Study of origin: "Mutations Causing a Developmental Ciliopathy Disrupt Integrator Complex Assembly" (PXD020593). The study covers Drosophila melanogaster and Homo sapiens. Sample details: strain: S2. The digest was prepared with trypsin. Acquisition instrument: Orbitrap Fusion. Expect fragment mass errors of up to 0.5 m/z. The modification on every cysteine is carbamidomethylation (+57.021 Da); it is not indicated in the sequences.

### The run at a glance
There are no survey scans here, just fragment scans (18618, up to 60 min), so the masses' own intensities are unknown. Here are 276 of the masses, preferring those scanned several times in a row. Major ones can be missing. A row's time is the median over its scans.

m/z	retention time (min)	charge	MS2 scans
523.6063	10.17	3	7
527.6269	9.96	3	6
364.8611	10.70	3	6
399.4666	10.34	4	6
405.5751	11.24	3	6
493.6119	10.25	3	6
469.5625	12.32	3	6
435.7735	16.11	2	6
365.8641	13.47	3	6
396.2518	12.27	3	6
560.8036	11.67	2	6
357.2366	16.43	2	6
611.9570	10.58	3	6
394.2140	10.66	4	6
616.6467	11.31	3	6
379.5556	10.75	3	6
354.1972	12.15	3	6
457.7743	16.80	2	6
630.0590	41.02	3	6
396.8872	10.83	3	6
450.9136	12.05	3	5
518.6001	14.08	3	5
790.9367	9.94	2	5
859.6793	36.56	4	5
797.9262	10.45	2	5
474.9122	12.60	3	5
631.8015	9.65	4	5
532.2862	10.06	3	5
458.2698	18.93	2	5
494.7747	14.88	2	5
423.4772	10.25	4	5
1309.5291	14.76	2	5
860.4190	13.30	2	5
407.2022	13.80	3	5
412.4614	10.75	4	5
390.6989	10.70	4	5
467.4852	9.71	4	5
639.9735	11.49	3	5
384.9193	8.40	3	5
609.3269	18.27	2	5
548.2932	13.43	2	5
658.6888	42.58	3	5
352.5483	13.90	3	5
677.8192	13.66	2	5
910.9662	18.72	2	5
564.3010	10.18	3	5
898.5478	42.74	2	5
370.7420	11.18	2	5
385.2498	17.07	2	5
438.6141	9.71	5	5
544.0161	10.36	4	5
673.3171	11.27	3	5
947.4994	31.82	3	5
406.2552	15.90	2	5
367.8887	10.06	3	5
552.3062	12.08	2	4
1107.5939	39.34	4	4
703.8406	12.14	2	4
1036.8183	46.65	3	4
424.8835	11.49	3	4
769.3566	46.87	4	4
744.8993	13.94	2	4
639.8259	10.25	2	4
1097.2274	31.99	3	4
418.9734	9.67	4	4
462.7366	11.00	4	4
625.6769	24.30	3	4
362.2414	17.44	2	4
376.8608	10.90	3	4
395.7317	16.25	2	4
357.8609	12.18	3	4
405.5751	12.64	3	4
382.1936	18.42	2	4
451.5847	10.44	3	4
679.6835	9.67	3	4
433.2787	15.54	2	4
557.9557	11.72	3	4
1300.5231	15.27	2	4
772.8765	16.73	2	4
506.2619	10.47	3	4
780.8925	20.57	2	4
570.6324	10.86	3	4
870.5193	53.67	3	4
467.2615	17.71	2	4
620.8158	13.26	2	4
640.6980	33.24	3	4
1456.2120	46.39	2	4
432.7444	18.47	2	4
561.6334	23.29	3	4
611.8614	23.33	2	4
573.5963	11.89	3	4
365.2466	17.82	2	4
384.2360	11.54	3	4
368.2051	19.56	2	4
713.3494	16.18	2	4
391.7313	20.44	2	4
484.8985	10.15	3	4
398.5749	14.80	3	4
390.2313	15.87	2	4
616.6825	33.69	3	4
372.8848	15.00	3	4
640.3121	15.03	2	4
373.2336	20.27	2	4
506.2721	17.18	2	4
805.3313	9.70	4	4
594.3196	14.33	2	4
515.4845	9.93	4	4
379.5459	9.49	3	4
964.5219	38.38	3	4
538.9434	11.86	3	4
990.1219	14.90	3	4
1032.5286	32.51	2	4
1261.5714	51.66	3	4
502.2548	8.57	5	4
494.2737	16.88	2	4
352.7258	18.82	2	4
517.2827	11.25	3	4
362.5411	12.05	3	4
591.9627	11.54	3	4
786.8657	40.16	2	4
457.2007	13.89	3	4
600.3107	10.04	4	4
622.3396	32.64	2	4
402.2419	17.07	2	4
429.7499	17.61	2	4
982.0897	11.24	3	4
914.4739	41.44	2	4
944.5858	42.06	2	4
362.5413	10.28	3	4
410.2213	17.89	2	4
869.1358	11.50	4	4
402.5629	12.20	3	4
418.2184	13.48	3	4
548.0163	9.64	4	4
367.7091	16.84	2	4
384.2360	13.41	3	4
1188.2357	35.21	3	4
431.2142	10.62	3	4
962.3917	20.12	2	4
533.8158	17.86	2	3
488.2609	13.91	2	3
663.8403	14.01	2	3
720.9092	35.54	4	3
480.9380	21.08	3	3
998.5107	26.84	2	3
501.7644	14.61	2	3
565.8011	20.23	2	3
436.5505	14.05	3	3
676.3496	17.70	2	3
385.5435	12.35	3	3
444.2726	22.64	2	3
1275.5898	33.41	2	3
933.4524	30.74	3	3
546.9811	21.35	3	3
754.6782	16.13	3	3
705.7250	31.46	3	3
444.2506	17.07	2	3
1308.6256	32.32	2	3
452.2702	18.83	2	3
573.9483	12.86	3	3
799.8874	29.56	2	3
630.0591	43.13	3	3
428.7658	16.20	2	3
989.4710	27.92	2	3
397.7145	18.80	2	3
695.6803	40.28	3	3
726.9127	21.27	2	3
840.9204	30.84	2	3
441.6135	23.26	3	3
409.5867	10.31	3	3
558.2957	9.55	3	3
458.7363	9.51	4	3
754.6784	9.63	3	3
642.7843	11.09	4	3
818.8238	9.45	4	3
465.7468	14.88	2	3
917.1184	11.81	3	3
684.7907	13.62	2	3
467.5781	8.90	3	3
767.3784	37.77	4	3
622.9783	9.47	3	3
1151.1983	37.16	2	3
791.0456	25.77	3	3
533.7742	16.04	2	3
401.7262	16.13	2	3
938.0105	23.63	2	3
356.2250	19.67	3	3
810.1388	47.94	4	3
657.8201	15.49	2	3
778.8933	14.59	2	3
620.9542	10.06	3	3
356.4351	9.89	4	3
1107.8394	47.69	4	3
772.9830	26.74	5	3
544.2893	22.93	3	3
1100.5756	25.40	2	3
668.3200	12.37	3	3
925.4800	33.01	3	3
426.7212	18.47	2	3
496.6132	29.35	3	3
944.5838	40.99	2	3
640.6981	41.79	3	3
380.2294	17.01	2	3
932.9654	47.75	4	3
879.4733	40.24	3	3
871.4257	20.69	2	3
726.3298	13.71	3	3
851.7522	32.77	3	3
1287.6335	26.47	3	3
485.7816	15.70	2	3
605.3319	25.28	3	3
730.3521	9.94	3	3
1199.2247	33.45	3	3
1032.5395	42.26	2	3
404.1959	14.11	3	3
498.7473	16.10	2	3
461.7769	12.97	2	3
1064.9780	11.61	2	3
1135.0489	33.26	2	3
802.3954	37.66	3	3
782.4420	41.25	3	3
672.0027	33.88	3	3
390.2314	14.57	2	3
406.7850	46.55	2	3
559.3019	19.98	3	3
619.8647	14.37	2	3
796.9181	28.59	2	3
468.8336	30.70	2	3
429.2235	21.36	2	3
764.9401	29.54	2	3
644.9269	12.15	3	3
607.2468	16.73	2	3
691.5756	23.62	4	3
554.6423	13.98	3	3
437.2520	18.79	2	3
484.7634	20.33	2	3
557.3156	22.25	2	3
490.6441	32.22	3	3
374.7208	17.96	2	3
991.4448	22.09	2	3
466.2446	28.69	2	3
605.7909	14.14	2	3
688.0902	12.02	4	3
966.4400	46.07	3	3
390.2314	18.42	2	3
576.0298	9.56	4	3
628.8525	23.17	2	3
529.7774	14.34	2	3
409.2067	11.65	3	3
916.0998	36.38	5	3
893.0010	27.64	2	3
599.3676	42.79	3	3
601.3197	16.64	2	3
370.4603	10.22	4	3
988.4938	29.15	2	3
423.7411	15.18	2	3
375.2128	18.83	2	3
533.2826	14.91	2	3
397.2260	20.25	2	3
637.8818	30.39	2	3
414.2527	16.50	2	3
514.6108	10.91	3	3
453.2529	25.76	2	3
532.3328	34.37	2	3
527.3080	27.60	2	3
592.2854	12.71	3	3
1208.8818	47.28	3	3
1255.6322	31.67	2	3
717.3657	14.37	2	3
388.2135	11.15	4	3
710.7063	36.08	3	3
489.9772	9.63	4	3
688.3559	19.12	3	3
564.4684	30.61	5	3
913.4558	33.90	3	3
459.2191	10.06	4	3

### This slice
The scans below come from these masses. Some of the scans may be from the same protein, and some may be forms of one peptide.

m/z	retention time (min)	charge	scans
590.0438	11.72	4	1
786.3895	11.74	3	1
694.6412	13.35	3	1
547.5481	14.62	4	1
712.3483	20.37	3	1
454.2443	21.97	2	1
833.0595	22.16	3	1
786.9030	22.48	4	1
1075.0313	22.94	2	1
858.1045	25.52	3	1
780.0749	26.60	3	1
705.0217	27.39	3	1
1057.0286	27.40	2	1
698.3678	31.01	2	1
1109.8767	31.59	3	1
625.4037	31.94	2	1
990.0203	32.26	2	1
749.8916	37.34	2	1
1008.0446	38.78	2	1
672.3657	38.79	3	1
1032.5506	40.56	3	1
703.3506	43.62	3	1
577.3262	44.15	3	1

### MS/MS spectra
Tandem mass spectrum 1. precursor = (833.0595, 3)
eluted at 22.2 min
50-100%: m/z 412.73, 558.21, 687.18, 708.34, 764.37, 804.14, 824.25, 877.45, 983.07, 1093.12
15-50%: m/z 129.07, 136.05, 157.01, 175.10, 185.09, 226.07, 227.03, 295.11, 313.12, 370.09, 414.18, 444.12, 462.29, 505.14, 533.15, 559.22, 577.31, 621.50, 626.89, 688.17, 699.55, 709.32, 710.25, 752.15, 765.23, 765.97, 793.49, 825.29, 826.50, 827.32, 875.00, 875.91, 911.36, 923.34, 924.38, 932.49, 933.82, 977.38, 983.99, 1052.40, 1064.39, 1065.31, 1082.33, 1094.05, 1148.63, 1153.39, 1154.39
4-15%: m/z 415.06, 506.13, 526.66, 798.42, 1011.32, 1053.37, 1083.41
Top hit: SPQGYTDYGIYVTEVHEGSPAAR 0.99
Marked peaks:
y8 824.25
y7 687.18
y22^3 804.14
y6 558.21
y8^2 412.73
y20^2 1093.12
y18^2 983.07
y13^2 708.34
a2 or y1-18 157.01
y8 isotope 825.29
Y immonium 136.05
y9 923.34
y15^2 793.49
y16^2 875.00
y19^2 or b10-18 1064.39
y11 1153.39
y11^2 577.31
y11 isotope 1154.39
y17^2 932.49
b2 185.09
b4 370.09
y4 414.18
a5 505.14
y7 isotope 688.17
y1 175.10
y9 isotope 924.38
y6 isotope 559.22
y10 1052.40
b5 533.15
y9^2 462.29
b3-18 295.11
b10 1082.33
b3 313.12
y12^2 626.89
b10 isotope 1083.41
y10^2 526.66
y10 isotope 1053.37

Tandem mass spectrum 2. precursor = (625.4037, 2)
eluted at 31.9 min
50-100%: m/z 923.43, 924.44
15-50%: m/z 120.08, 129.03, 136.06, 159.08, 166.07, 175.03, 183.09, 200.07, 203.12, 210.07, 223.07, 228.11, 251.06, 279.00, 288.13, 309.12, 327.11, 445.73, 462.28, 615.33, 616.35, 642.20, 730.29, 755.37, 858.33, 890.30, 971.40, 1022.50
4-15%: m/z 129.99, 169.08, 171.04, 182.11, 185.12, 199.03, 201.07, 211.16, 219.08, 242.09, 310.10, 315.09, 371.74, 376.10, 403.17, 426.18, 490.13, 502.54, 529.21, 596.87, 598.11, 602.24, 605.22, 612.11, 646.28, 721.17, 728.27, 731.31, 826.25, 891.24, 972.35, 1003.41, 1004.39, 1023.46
Top hit: QVVPALIQLLR 0.99
Marked peaks:
y8 923.43
y8 isotope 924.44
y8^2 462.28
b2 228.11
a2 200.07
p-18^2 616.35
y2 288.13
y9 1022.50
y1 175.03
b3 327.11
b2-18 210.07
y6 755.37
b3-18 309.12
y9 isotope 1023.46
y4 529.21

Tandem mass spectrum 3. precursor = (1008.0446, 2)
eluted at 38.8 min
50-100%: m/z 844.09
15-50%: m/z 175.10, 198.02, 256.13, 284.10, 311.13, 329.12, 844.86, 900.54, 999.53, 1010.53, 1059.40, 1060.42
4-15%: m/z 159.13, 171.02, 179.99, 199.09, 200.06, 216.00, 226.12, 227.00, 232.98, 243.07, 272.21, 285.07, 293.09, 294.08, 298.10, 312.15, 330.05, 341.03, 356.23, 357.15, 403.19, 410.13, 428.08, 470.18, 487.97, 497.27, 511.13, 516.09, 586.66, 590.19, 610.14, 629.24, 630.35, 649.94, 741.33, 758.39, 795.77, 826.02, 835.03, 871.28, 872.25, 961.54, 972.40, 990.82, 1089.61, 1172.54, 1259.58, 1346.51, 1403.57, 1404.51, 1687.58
Top hit: QSIPWGSSLSTLELLLDR 0.99
Marked peaks:
y15^2 844.09
b3-18 311.13
b3 329.12
y9 1059.40
b2-18 198.02
y9 isotope 1060.42
y1 175.10
y16^2 900.54
b2 216.00
y15-18^2 835.03
y5 629.24
y14^2 795.77
W immonium 159.13
y6 758.39
y3 403.19
y7 871.28
y10 1172.54
y4 516.09
y11 1259.58
y13 1403.57
y8 972.40
y13 isotope 1404.51
y6-17 741.33
y12 1346.51

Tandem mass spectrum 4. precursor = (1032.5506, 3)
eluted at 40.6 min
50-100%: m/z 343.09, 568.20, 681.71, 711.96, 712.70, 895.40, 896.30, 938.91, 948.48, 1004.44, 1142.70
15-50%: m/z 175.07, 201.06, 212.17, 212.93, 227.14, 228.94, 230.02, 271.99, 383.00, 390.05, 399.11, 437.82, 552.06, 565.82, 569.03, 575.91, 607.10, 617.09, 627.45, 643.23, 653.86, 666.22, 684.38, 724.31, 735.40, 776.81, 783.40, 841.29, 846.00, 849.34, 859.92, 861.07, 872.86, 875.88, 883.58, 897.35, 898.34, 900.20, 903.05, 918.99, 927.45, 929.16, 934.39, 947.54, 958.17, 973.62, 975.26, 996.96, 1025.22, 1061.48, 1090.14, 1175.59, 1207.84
Top hit: NDIAATLLYLLTGNAEPAAASATHVELISR 0.90
Marked peaks:
y22^2 1142.70
y20^2 1004.44
b3 343.09
y21^2 1061.48
y1 175.07
y17-18^2 859.92
y27^3 918.99
y5 617.09
y15^2 776.81

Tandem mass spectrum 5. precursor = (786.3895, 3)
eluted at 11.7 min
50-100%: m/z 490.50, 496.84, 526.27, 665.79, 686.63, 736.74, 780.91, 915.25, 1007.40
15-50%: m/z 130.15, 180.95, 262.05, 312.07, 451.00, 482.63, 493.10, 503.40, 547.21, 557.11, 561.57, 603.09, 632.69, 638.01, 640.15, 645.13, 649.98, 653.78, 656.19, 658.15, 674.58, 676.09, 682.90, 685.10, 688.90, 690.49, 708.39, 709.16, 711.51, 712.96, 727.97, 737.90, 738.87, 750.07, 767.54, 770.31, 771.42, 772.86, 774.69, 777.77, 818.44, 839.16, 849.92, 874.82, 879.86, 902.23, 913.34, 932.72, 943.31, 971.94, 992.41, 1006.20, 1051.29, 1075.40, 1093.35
Top hit: SQQQHAASAAAAAATAHQQHLMK 0.99
Marked peaks:
b11^2 526.27
y20^2 1007.40
b19^2 915.25
b12^2 561.57
y9 1093.35
y12^2 653.78
y8 992.41
y18^2 874.82
b14^2 632.69
y5 656.19
y19^2 943.31
y9-18 1075.40
b15-18^2 674.58
y9^2 547.21

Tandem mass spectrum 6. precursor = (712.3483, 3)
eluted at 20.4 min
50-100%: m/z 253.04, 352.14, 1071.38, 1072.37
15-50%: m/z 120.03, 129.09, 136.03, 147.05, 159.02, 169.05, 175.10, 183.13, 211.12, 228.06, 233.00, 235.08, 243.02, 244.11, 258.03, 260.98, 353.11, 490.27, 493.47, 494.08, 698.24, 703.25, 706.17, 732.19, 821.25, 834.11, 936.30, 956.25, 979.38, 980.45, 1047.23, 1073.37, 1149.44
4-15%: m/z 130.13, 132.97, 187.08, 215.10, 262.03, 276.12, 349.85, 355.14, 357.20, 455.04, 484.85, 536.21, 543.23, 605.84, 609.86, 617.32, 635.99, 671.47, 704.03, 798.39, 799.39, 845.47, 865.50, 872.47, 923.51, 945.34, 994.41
Top hit: CESNMHVQVAPLAPVEEPK 0.90
Marked peaks:
y1-18 129.09
y6 698.24
y9 979.38
y1 147.05
y2 244.11
y9^2 490.27
y9 isotope 980.45
y11 1149.44
y3^2 187.08
y6^2 349.85
a1 132.97
y17^2 923.51
y3-18 355.14

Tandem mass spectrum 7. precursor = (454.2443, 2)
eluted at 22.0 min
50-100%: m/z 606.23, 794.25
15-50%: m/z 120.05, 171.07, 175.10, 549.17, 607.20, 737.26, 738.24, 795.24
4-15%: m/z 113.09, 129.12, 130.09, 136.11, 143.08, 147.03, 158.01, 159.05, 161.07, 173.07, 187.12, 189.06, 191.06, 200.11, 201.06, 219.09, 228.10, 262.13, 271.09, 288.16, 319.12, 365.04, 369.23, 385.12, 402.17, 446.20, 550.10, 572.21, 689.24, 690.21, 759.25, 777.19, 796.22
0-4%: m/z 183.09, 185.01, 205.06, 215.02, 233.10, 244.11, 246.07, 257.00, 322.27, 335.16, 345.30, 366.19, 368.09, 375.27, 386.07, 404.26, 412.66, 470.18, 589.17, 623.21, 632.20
Top hit: LGMGFNLR 0.99
Marked peaks:
y7 794.25
y5 606.23
y6 737.26
y7 isotope 795.24
F immonium 120.05
y5 isotope 607.20
b2 171.07
y4 549.17
y1 175.10
y6 isotope 738.24
a2 143.08
y2 288.16
y3 402.17
y3-17 385.12
y1-17 158.01
y2-17 271.09
y4 isotope 550.10

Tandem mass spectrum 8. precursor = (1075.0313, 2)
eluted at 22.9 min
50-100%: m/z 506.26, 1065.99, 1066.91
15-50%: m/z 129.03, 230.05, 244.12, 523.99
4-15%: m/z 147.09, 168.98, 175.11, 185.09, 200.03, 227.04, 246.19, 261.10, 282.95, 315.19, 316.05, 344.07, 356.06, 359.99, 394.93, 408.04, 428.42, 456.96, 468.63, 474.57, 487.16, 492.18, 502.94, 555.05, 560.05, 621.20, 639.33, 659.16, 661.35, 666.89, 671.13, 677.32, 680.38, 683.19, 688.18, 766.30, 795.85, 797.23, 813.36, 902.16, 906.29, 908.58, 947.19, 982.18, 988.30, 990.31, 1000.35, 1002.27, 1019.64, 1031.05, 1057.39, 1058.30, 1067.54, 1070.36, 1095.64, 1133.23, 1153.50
Top hit: QGPEEFIQSNIREDPYVK 0.99
Marked peaks:
p-18^2 1065.99
y4 506.26
y1-18 129.03
b6-17 671.13
b17^2 or y17-18^2 1002.27
y2 246.19
y7 906.29
y1 147.09
b2-17 168.98
b6 688.18
y5 621.20
b3 282.95
y8 1019.64

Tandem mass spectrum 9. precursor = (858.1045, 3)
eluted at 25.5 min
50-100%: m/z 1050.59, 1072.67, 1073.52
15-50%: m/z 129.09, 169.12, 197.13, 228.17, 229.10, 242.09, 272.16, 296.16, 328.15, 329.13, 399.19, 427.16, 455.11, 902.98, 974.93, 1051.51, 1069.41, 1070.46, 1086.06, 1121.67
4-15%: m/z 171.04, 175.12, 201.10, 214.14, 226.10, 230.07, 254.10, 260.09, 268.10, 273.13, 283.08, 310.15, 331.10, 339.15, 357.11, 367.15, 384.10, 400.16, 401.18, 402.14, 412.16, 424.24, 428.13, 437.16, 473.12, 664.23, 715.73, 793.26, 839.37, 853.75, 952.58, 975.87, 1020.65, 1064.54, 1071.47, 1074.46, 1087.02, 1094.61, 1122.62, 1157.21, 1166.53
Top hit: TSAAAAPVVKPQTAEDELETVASMR 0.99
Marked peaks:
y19^2 1050.59
y3^2 197.13
y20^2 1086.06
b3-18 242.09
y16^2 902.98
b12 or y21^2 1121.67
b5-18 384.10
b3 260.09
b5 402.14
b2-18 171.04
b6 473.12
y7 793.26
y17^2 952.58
b4 331.10
y22^2 1157.21
y15^2 839.37
y6 664.23
y1 175.12

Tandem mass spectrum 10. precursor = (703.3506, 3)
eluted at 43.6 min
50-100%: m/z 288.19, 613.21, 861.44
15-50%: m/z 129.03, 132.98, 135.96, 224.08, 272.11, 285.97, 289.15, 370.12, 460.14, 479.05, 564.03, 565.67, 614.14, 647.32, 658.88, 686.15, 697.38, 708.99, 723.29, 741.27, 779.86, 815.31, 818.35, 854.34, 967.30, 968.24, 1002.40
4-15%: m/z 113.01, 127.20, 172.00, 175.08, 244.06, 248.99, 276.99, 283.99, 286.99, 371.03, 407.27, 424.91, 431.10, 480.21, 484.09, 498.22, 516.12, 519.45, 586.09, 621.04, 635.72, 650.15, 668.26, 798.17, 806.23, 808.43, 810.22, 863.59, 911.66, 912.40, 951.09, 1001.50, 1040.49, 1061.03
Top hit: SPSELYELTCLIGELMPR 0.90
Marked peaks:
b13-18^2 723.29
Y immonium 135.96
y14^2 854.34
p-18^3 697.38
y7 815.31
b11^2 647.32
y2 or b3 272.11
a3 244.06
y4 516.12
b7 806.23
y13^2 798.17
y1 175.08
y4-18 498.22

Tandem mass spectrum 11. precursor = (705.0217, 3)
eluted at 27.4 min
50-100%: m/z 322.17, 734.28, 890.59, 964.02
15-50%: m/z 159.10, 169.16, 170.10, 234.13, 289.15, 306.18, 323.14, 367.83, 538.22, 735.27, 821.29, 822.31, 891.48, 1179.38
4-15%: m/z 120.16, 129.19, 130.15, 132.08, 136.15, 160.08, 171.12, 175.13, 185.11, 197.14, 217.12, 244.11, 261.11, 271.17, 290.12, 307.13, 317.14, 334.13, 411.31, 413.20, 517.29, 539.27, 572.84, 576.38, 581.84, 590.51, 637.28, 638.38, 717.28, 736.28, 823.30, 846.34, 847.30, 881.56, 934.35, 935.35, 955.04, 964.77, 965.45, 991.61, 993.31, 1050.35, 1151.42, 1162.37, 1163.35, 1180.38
Top hit: WFGGRPVYSELSPVTDFR 0.99
Marked peaks:
y16^2 890.59
y2 322.17
y6 734.28
y17^2 964.02
y7 821.29
W immonium 159.10
y6 isotope 735.27
y6^2 367.83
y7 isotope 822.31
y4 538.22
b10 1179.38
y5 637.28
y8 934.35
b10 isotope 1180.38
Y immonium 136.15
b10^2 590.51
F immonium 120.16
y1 175.13
b2 334.13
y4 isotope 539.27
y16-18^2 881.56
y7^2 411.31
y6-17 717.28
y17-18^2 955.04
b9 1050.35

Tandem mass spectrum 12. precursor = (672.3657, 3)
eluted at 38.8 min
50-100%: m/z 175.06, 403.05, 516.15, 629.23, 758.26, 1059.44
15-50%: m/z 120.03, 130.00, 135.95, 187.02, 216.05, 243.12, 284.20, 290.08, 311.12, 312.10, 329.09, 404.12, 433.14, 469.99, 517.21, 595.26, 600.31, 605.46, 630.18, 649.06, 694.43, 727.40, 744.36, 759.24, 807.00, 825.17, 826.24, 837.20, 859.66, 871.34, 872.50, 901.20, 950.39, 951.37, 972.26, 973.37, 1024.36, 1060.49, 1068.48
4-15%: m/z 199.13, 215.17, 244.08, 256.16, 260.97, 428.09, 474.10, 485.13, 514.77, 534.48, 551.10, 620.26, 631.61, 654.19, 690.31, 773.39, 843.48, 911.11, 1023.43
Same neutral mass as scan 3, in a different charge state and at about the same time. Recurring here: that scan's y1, y3, y4, y5, y6, y7, y8 and y9.
Top hit: QSIPWGSSLSTLELLLDR 0.99
Marked peaks:
y5 629.23
y6 758.26
y4 516.15
y3 403.05
y9 1059.44
y1 175.06
y8 972.26
y6 isotope 759.24
y7 871.34
y9 isotope 1060.49
b8-18 825.17
y2 290.08
b3 329.09
y3 isotope 404.12
y4 isotope 517.21
y7 isotope 872.50
b15^2 807.00
b2 216.05
y8 isotope 973.37
b12-18^2 620.26

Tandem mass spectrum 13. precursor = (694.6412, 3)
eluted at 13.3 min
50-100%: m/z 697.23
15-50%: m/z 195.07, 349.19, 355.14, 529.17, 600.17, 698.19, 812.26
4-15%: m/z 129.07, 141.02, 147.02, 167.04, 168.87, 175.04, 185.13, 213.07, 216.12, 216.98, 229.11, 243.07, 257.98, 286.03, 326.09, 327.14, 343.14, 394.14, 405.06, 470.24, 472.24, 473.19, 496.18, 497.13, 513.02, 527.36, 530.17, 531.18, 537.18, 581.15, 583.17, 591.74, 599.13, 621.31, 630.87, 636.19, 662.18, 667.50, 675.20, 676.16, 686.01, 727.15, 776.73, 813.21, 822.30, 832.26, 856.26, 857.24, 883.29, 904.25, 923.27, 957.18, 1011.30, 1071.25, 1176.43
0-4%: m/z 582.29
Top hit: GHCPFQETNQADPAGEPAR 0.99
Marked peaks:
y7 697.23
y7 isotope 698.19
y7^2 349.19
y8 812.26
b3 or b6-18^2 355.14
y5 529.17
y6 600.17
b2 195.07
y3 343.14
y9 883.29
b6 727.15
b7 856.26
y8 isotope 813.21
y3-17 326.09
b5 599.13
y1 175.04
y10 1011.30
b9 1071.25
y5 isotope 530.17
b5-18 581.15
y6-17 583.17
a2 167.04
b7 isotope 857.24
y4 472.24

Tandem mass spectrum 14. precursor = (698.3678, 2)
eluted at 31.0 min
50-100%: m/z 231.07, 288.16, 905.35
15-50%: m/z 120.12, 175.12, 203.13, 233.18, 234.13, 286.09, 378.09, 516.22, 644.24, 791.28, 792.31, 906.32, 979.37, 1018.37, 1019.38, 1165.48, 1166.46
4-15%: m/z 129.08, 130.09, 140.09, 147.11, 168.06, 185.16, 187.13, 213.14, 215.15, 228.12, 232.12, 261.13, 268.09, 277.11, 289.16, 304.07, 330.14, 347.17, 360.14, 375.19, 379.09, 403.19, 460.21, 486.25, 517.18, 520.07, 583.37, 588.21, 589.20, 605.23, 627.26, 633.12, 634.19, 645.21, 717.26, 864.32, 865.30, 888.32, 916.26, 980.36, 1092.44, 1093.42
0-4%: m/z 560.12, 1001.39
Top hit: TEFLNFQLDIR 0.99
Marked peaks:
b2 231.07
y7 905.35
y2 288.16
y6 791.28
a2 203.13
y8 1018.37
b3 378.09
y7 isotope 906.32
F immonium 120.12
y9 1165.48
y5 644.24
y8 isotope 1019.38
y1 175.12
y9 isotope 1166.46
y6 isotope 792.31
y4 516.22
y3 403.19
y7-17 888.32
b5-17 588.21
y5 isotope 645.21
y5-17 627.26
b3-18 360.14
y4 isotope 517.18
b5 605.23
b2-18 213.14
y9^2 583.37
b3 isotope 379.09
y8-17 1001.39

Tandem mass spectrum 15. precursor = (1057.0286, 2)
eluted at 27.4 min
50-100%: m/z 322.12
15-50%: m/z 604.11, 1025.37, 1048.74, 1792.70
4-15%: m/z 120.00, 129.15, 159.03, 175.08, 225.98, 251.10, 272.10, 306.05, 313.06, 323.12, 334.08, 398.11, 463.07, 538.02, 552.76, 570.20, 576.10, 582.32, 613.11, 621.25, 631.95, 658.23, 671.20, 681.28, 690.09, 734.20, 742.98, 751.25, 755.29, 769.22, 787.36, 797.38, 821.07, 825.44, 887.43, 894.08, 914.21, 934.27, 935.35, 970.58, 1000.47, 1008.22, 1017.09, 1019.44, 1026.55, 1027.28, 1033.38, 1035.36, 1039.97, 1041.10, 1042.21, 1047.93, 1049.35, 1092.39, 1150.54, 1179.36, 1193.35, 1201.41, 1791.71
Same neutral mass as scan 11, in a different charge state and at about the same time. The peaks in common include that scan's b2, b10, y1, y2, y4, y6, y7 and y8.
Top hit: WFGGRPVYSELSPVTDFR 0.99
Marked peaks:
y2 322.12
p-17^2 1048.74
b5 604.11
y1 175.08
p-18^2 1047.93
F immonium 120.00
a2 306.05
a5 or y10^2 576.10
y8 934.27
y10 1150.54
b9-17 1033.38
b2 334.08
y6 734.20
b10 1179.36
b16 1791.71
y4 538.02
y13^2 755.29
y7 821.07

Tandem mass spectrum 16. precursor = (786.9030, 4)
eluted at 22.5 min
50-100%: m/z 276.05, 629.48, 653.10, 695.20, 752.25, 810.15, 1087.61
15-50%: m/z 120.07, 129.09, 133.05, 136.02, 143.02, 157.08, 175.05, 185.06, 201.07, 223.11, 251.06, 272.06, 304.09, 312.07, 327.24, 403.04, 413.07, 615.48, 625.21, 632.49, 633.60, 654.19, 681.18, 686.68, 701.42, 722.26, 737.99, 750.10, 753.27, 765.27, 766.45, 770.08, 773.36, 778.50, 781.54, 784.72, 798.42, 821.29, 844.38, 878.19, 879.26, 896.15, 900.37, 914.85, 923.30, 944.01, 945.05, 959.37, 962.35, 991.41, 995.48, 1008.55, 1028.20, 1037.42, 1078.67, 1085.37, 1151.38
Top hit: HLMAAEVPPMKPDVLITESTYGTHIHEK 0.90
Marked peaks:
b7 752.25
y2 276.05
b6 653.10
y21^3 798.42
b2 251.06
y1-18 129.09
b7 isotope 753.27
y7 821.29
y3 413.07
Y immonium 136.02
a6 625.21
a2 223.11
b6^2 327.24
y9 1085.37

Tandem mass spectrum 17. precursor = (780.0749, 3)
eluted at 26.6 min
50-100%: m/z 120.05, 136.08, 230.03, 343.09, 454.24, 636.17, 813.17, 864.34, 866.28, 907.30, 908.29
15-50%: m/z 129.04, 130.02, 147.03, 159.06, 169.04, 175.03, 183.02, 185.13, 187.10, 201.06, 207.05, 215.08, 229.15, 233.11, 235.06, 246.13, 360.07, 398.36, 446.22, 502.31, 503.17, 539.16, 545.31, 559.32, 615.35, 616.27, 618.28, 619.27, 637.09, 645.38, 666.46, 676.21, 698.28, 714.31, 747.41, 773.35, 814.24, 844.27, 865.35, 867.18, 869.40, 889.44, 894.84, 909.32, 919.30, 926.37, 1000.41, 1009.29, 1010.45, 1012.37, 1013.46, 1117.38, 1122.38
Top hit: unknown

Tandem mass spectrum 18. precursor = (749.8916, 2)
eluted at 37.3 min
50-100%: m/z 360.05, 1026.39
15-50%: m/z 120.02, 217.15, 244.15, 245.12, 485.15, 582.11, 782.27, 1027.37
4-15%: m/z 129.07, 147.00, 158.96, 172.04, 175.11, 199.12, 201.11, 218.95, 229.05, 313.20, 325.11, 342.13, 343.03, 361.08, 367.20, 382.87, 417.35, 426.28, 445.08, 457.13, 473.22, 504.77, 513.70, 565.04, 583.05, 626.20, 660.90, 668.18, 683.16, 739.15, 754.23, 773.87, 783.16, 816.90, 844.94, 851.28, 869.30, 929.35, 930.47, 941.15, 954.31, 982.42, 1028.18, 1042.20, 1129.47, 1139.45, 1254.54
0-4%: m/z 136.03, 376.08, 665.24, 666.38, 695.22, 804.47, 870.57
Top hit: MLDLPFSLPFYR 0.99
Marked peaks:
y8 1026.39
b3 360.05
y8 isotope 1027.37
a2 217.15
F immonium 120.02
b2 245.12
y6 782.27
y3 485.15
y4 582.11
y8^2 513.70
b3 isotope 361.08
a4 445.08
y7 929.35
b3-18 342.13
y10 1254.54
y9 1139.45
y1 175.11
y6 isotope 783.16
y4 isotope 583.05
b4 473.22
Y immonium 136.03
y5 695.22

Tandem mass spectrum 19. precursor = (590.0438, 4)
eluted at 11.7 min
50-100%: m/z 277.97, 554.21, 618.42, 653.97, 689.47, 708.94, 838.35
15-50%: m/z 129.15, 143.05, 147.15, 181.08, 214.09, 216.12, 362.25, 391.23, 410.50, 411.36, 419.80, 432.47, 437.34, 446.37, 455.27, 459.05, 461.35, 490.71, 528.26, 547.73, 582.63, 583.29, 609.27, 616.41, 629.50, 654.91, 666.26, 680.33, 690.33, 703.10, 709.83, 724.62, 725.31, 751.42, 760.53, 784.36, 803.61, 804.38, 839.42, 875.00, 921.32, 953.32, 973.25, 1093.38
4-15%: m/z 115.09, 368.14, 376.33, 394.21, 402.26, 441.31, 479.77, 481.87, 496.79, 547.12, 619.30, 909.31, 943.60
Same neutral mass as scan 5, at another charge and at about the same time. Recurring here: that scan's y9, y12^2, y18^2 and y19^2.
Top hit: SQQQHAASAAAAAATAHQQHLMK 0.99
Marked peaks:
y12^2 653.97
y13^2 689.47
y11^2 618.42
y2 277.97
b8 838.35
b2 216.12
y1-18 129.15
y14^2 725.31
b7 751.42
y16^2 804.38
y7 921.32
b8^2 419.80
b6 680.33
b10^2 490.71
b9^2 or b4-17 455.27
y6 784.36
y7^2 461.35
y15^2 760.53
y19^3 629.50
y1 147.15
y3 391.23
y18^2 875.00
b5 609.27
y4 528.26
y9 1093.38
b7^2 376.33
y8^2 496.79
b9 909.31
y19^2 943.60

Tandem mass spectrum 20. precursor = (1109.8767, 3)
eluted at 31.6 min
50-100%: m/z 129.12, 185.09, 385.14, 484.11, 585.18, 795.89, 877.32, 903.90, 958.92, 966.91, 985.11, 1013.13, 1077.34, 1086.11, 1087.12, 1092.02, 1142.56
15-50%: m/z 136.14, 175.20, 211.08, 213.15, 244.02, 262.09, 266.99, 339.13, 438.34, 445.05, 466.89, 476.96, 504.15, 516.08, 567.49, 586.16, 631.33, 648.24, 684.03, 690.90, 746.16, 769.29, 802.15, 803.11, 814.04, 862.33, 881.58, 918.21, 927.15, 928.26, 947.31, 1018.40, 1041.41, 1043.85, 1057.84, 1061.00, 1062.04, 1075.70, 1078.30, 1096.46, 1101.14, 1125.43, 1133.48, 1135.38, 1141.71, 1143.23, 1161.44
Top hit: LDKFELDALGYETIEPIGGSHSNITSMFSR 0.90
Marked peaks:
y15^2 795.89
b16^2 918.21
b4 504.15
y1 175.20
b8^2 466.89
Y immonium 136.14
y2 262.09

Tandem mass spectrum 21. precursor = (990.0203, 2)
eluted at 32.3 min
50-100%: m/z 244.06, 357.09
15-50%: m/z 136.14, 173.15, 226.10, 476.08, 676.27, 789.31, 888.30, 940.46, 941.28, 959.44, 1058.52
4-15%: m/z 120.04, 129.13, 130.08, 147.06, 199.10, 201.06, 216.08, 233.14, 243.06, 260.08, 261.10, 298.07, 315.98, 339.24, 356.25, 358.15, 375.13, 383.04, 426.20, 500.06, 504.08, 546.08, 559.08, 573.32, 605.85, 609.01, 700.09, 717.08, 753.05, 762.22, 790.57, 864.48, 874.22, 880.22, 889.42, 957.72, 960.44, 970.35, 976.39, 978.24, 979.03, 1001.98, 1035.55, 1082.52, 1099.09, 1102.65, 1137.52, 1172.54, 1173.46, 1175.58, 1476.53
Top hit: NELFSSENVAVISLTDIK 0.99
Marked peaks:
b3 357.09
b2 244.06
y6 676.27
y9 959.44
y7 789.31
y8 888.30
y4 or a4 476.08
b2-18 226.10
y10 1058.52
F immonium 120.04
y9 isotope 960.44
y11 1172.54
a2 216.08
y3 375.13
b4 504.08
y2 260.08
y1 147.06
b3 isotope 358.15
y8 isotope 889.42
y2-17 243.06

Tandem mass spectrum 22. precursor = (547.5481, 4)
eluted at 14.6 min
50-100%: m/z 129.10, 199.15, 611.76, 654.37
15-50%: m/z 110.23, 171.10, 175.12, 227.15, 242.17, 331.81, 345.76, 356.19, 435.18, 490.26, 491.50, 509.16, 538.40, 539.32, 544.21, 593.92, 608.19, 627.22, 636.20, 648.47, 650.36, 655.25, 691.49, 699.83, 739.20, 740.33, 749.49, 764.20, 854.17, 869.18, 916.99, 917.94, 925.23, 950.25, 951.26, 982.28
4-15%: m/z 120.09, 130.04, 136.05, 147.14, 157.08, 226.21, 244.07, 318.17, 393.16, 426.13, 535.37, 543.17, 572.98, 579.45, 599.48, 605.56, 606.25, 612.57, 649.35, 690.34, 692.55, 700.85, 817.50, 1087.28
Top hit: LLKPTHVVLVHGEQNEMSR 0.99
Marked peaks:
a2 199.15
y17^3 654.37
y16^3 611.76
y9^2 544.21
y12^2 699.83
y8 950.25
b2 227.15
y16^2 916.99
b4-17 435.18
b6^2 345.76
H immonium 110.23
y1 175.12
y13^2 749.49
y8 isotope 951.26
y10^2 593.92
y11^2 650.36
y5 636.20
y6 764.20
b6 690.34
y1-18 157.08
y9 1087.28
y15^3 579.45
p-18^4 543.17
y2-18 244.07
b5-18 or y9-18^2 535.37
y3 393.16

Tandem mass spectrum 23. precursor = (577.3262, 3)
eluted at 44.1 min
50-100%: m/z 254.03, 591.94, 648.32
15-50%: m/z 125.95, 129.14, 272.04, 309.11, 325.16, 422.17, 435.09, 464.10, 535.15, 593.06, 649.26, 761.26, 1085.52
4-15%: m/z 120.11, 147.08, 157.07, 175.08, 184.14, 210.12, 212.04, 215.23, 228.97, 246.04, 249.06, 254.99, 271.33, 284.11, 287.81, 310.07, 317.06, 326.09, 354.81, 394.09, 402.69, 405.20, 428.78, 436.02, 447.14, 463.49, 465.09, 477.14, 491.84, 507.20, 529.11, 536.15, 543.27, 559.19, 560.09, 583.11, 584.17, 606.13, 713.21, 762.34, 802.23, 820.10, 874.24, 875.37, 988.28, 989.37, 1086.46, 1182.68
Top hit: (ac)-TQYLPPNLLALFAAR 0.99
Marked peaks:
y11^2 591.94
y6 or y12^2 648.32
b2-18 254.03
b3 435.09
y4 464.10
y7 761.26
y10 1085.52
b2 272.04
y3 317.06
y10^2 543.27
y1 175.08
y9 988.28
y8 874.24
F immonium 120.11
b3 isotope 436.02
y10 isotope 1086.46
y4 isotope 465.09
y5-18 559.19
y1-18 157.07
y11 1182.68
y9 isotope 989.37
y4-17 447.14
y2 246.04
y8 isotope 875.37
y2-17 228.97

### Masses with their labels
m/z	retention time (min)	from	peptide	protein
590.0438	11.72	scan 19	SQQQHAASAAAAAATAHQQHLMK	Uncharacterized protein, isoform I (M9PGK3)
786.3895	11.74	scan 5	SQQQHAASAAAAAATAHQQHLMK	Uncharacterized protein, isoform I (M9PGK3)
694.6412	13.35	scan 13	GHCPFQETNQADPAGEPAR	ref(2)P
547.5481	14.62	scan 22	LLKPTHVVLVHGEQNEMSR	Cpsf73
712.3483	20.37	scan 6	CESNMHVQVAPLAPVEEPK	ref(2)P
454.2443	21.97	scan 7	LGMGFNLR	ArfGAP3
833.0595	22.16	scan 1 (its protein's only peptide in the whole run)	SPQGYTDYGIYVTEVHEGSPAAR	GEO05053p1 (Q9W0P4) (rests on one peptide)
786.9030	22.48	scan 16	HLMAAEVPPMKPDVLITESTYGTHIHEK	Cpsf73
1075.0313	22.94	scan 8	QGPEEFIQSNIREDPYVK	Mtr3
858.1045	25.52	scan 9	TSAAAAPVVKPQTAEDELETVASMR	ArfGAP3
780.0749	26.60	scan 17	unassigned	-
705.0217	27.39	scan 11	WFGGRPVYSELSPVTDFR	U2af38
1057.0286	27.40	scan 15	WFGGRPVYSELSPVTDFR	U2af38
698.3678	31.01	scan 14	TEFLNFQLDIR	Mtr3
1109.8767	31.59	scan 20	LDKFELDALGYETIEPIGGSHSNITSMFSR	ArfGAP3
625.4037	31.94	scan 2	QVVPALIQLLR	E3 ubiquitin-protein ligase (F6M9W0)
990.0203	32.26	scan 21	NELFSSENVAVISLTDIK	Uncharacterized protein, isoform I (M9PGK3)
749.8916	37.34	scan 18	MLDLPFSLPFYR	E3 ubiquitin-protein ligase (F6M9W0)
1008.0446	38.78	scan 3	QSIPWGSSLSTLELLLDR	Cpsf73
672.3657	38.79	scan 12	QSIPWGSSLSTLELLLDR	Cpsf73
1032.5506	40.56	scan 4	NDIAATLLYLLTGNAEPAAASATHVELISR	E3 ubiquitin-protein ligase (F6M9W0)
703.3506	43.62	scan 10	SPSELYELTCLIGELMPR	E3 ubiquitin-protein ligase (F6M9W0)
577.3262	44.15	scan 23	(ac)-TQYLPPNLLALFAAR	snRNP-U1-70K

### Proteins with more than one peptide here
- Scans 2, 4, 10 and 18: 4 peptides of E3 ubiquitin-protein ligase (F6M9W0). These scans cover residues 1126-1136, 1338-1385 and 2857-2868 of its 3140 residues.
- Scans 3, 12, 16 and 22: 3 peptides of Cleavage and polyadenylation specificity factor 73 (Cpsf73, Q9VE51). These scans cover residues 193-220, 414-432 and 521-538 of its 684 residues.
- Scans 5, 19 and 21: 2 peptides of Uncharacterized protein, isoform I (Dmel\CG43736, M9PGK3). These scans cover residues 329-346 and 434-456 of its 1367 residues.
- Scans 6 and 13: 2 peptides of Protein ref(2)P (ref(2)P, P14199). These scans cover residues 79-97 and 196-214 of its 599 residues.
- Scans 7, 9 and 20: 3 peptides of ADP-ribosylation factor GTPase activating protein 3, isoform H (ArfGAP3, A8JNX0). These scans cover residues 257-281, 312-319 and 385-414 of its 553 residues.
- Scans 8 and 14: 2 peptides of FI01414p (Mtr3, Q9VW53). These scans cover residues 135-145 and 307-324 of its 326 residues.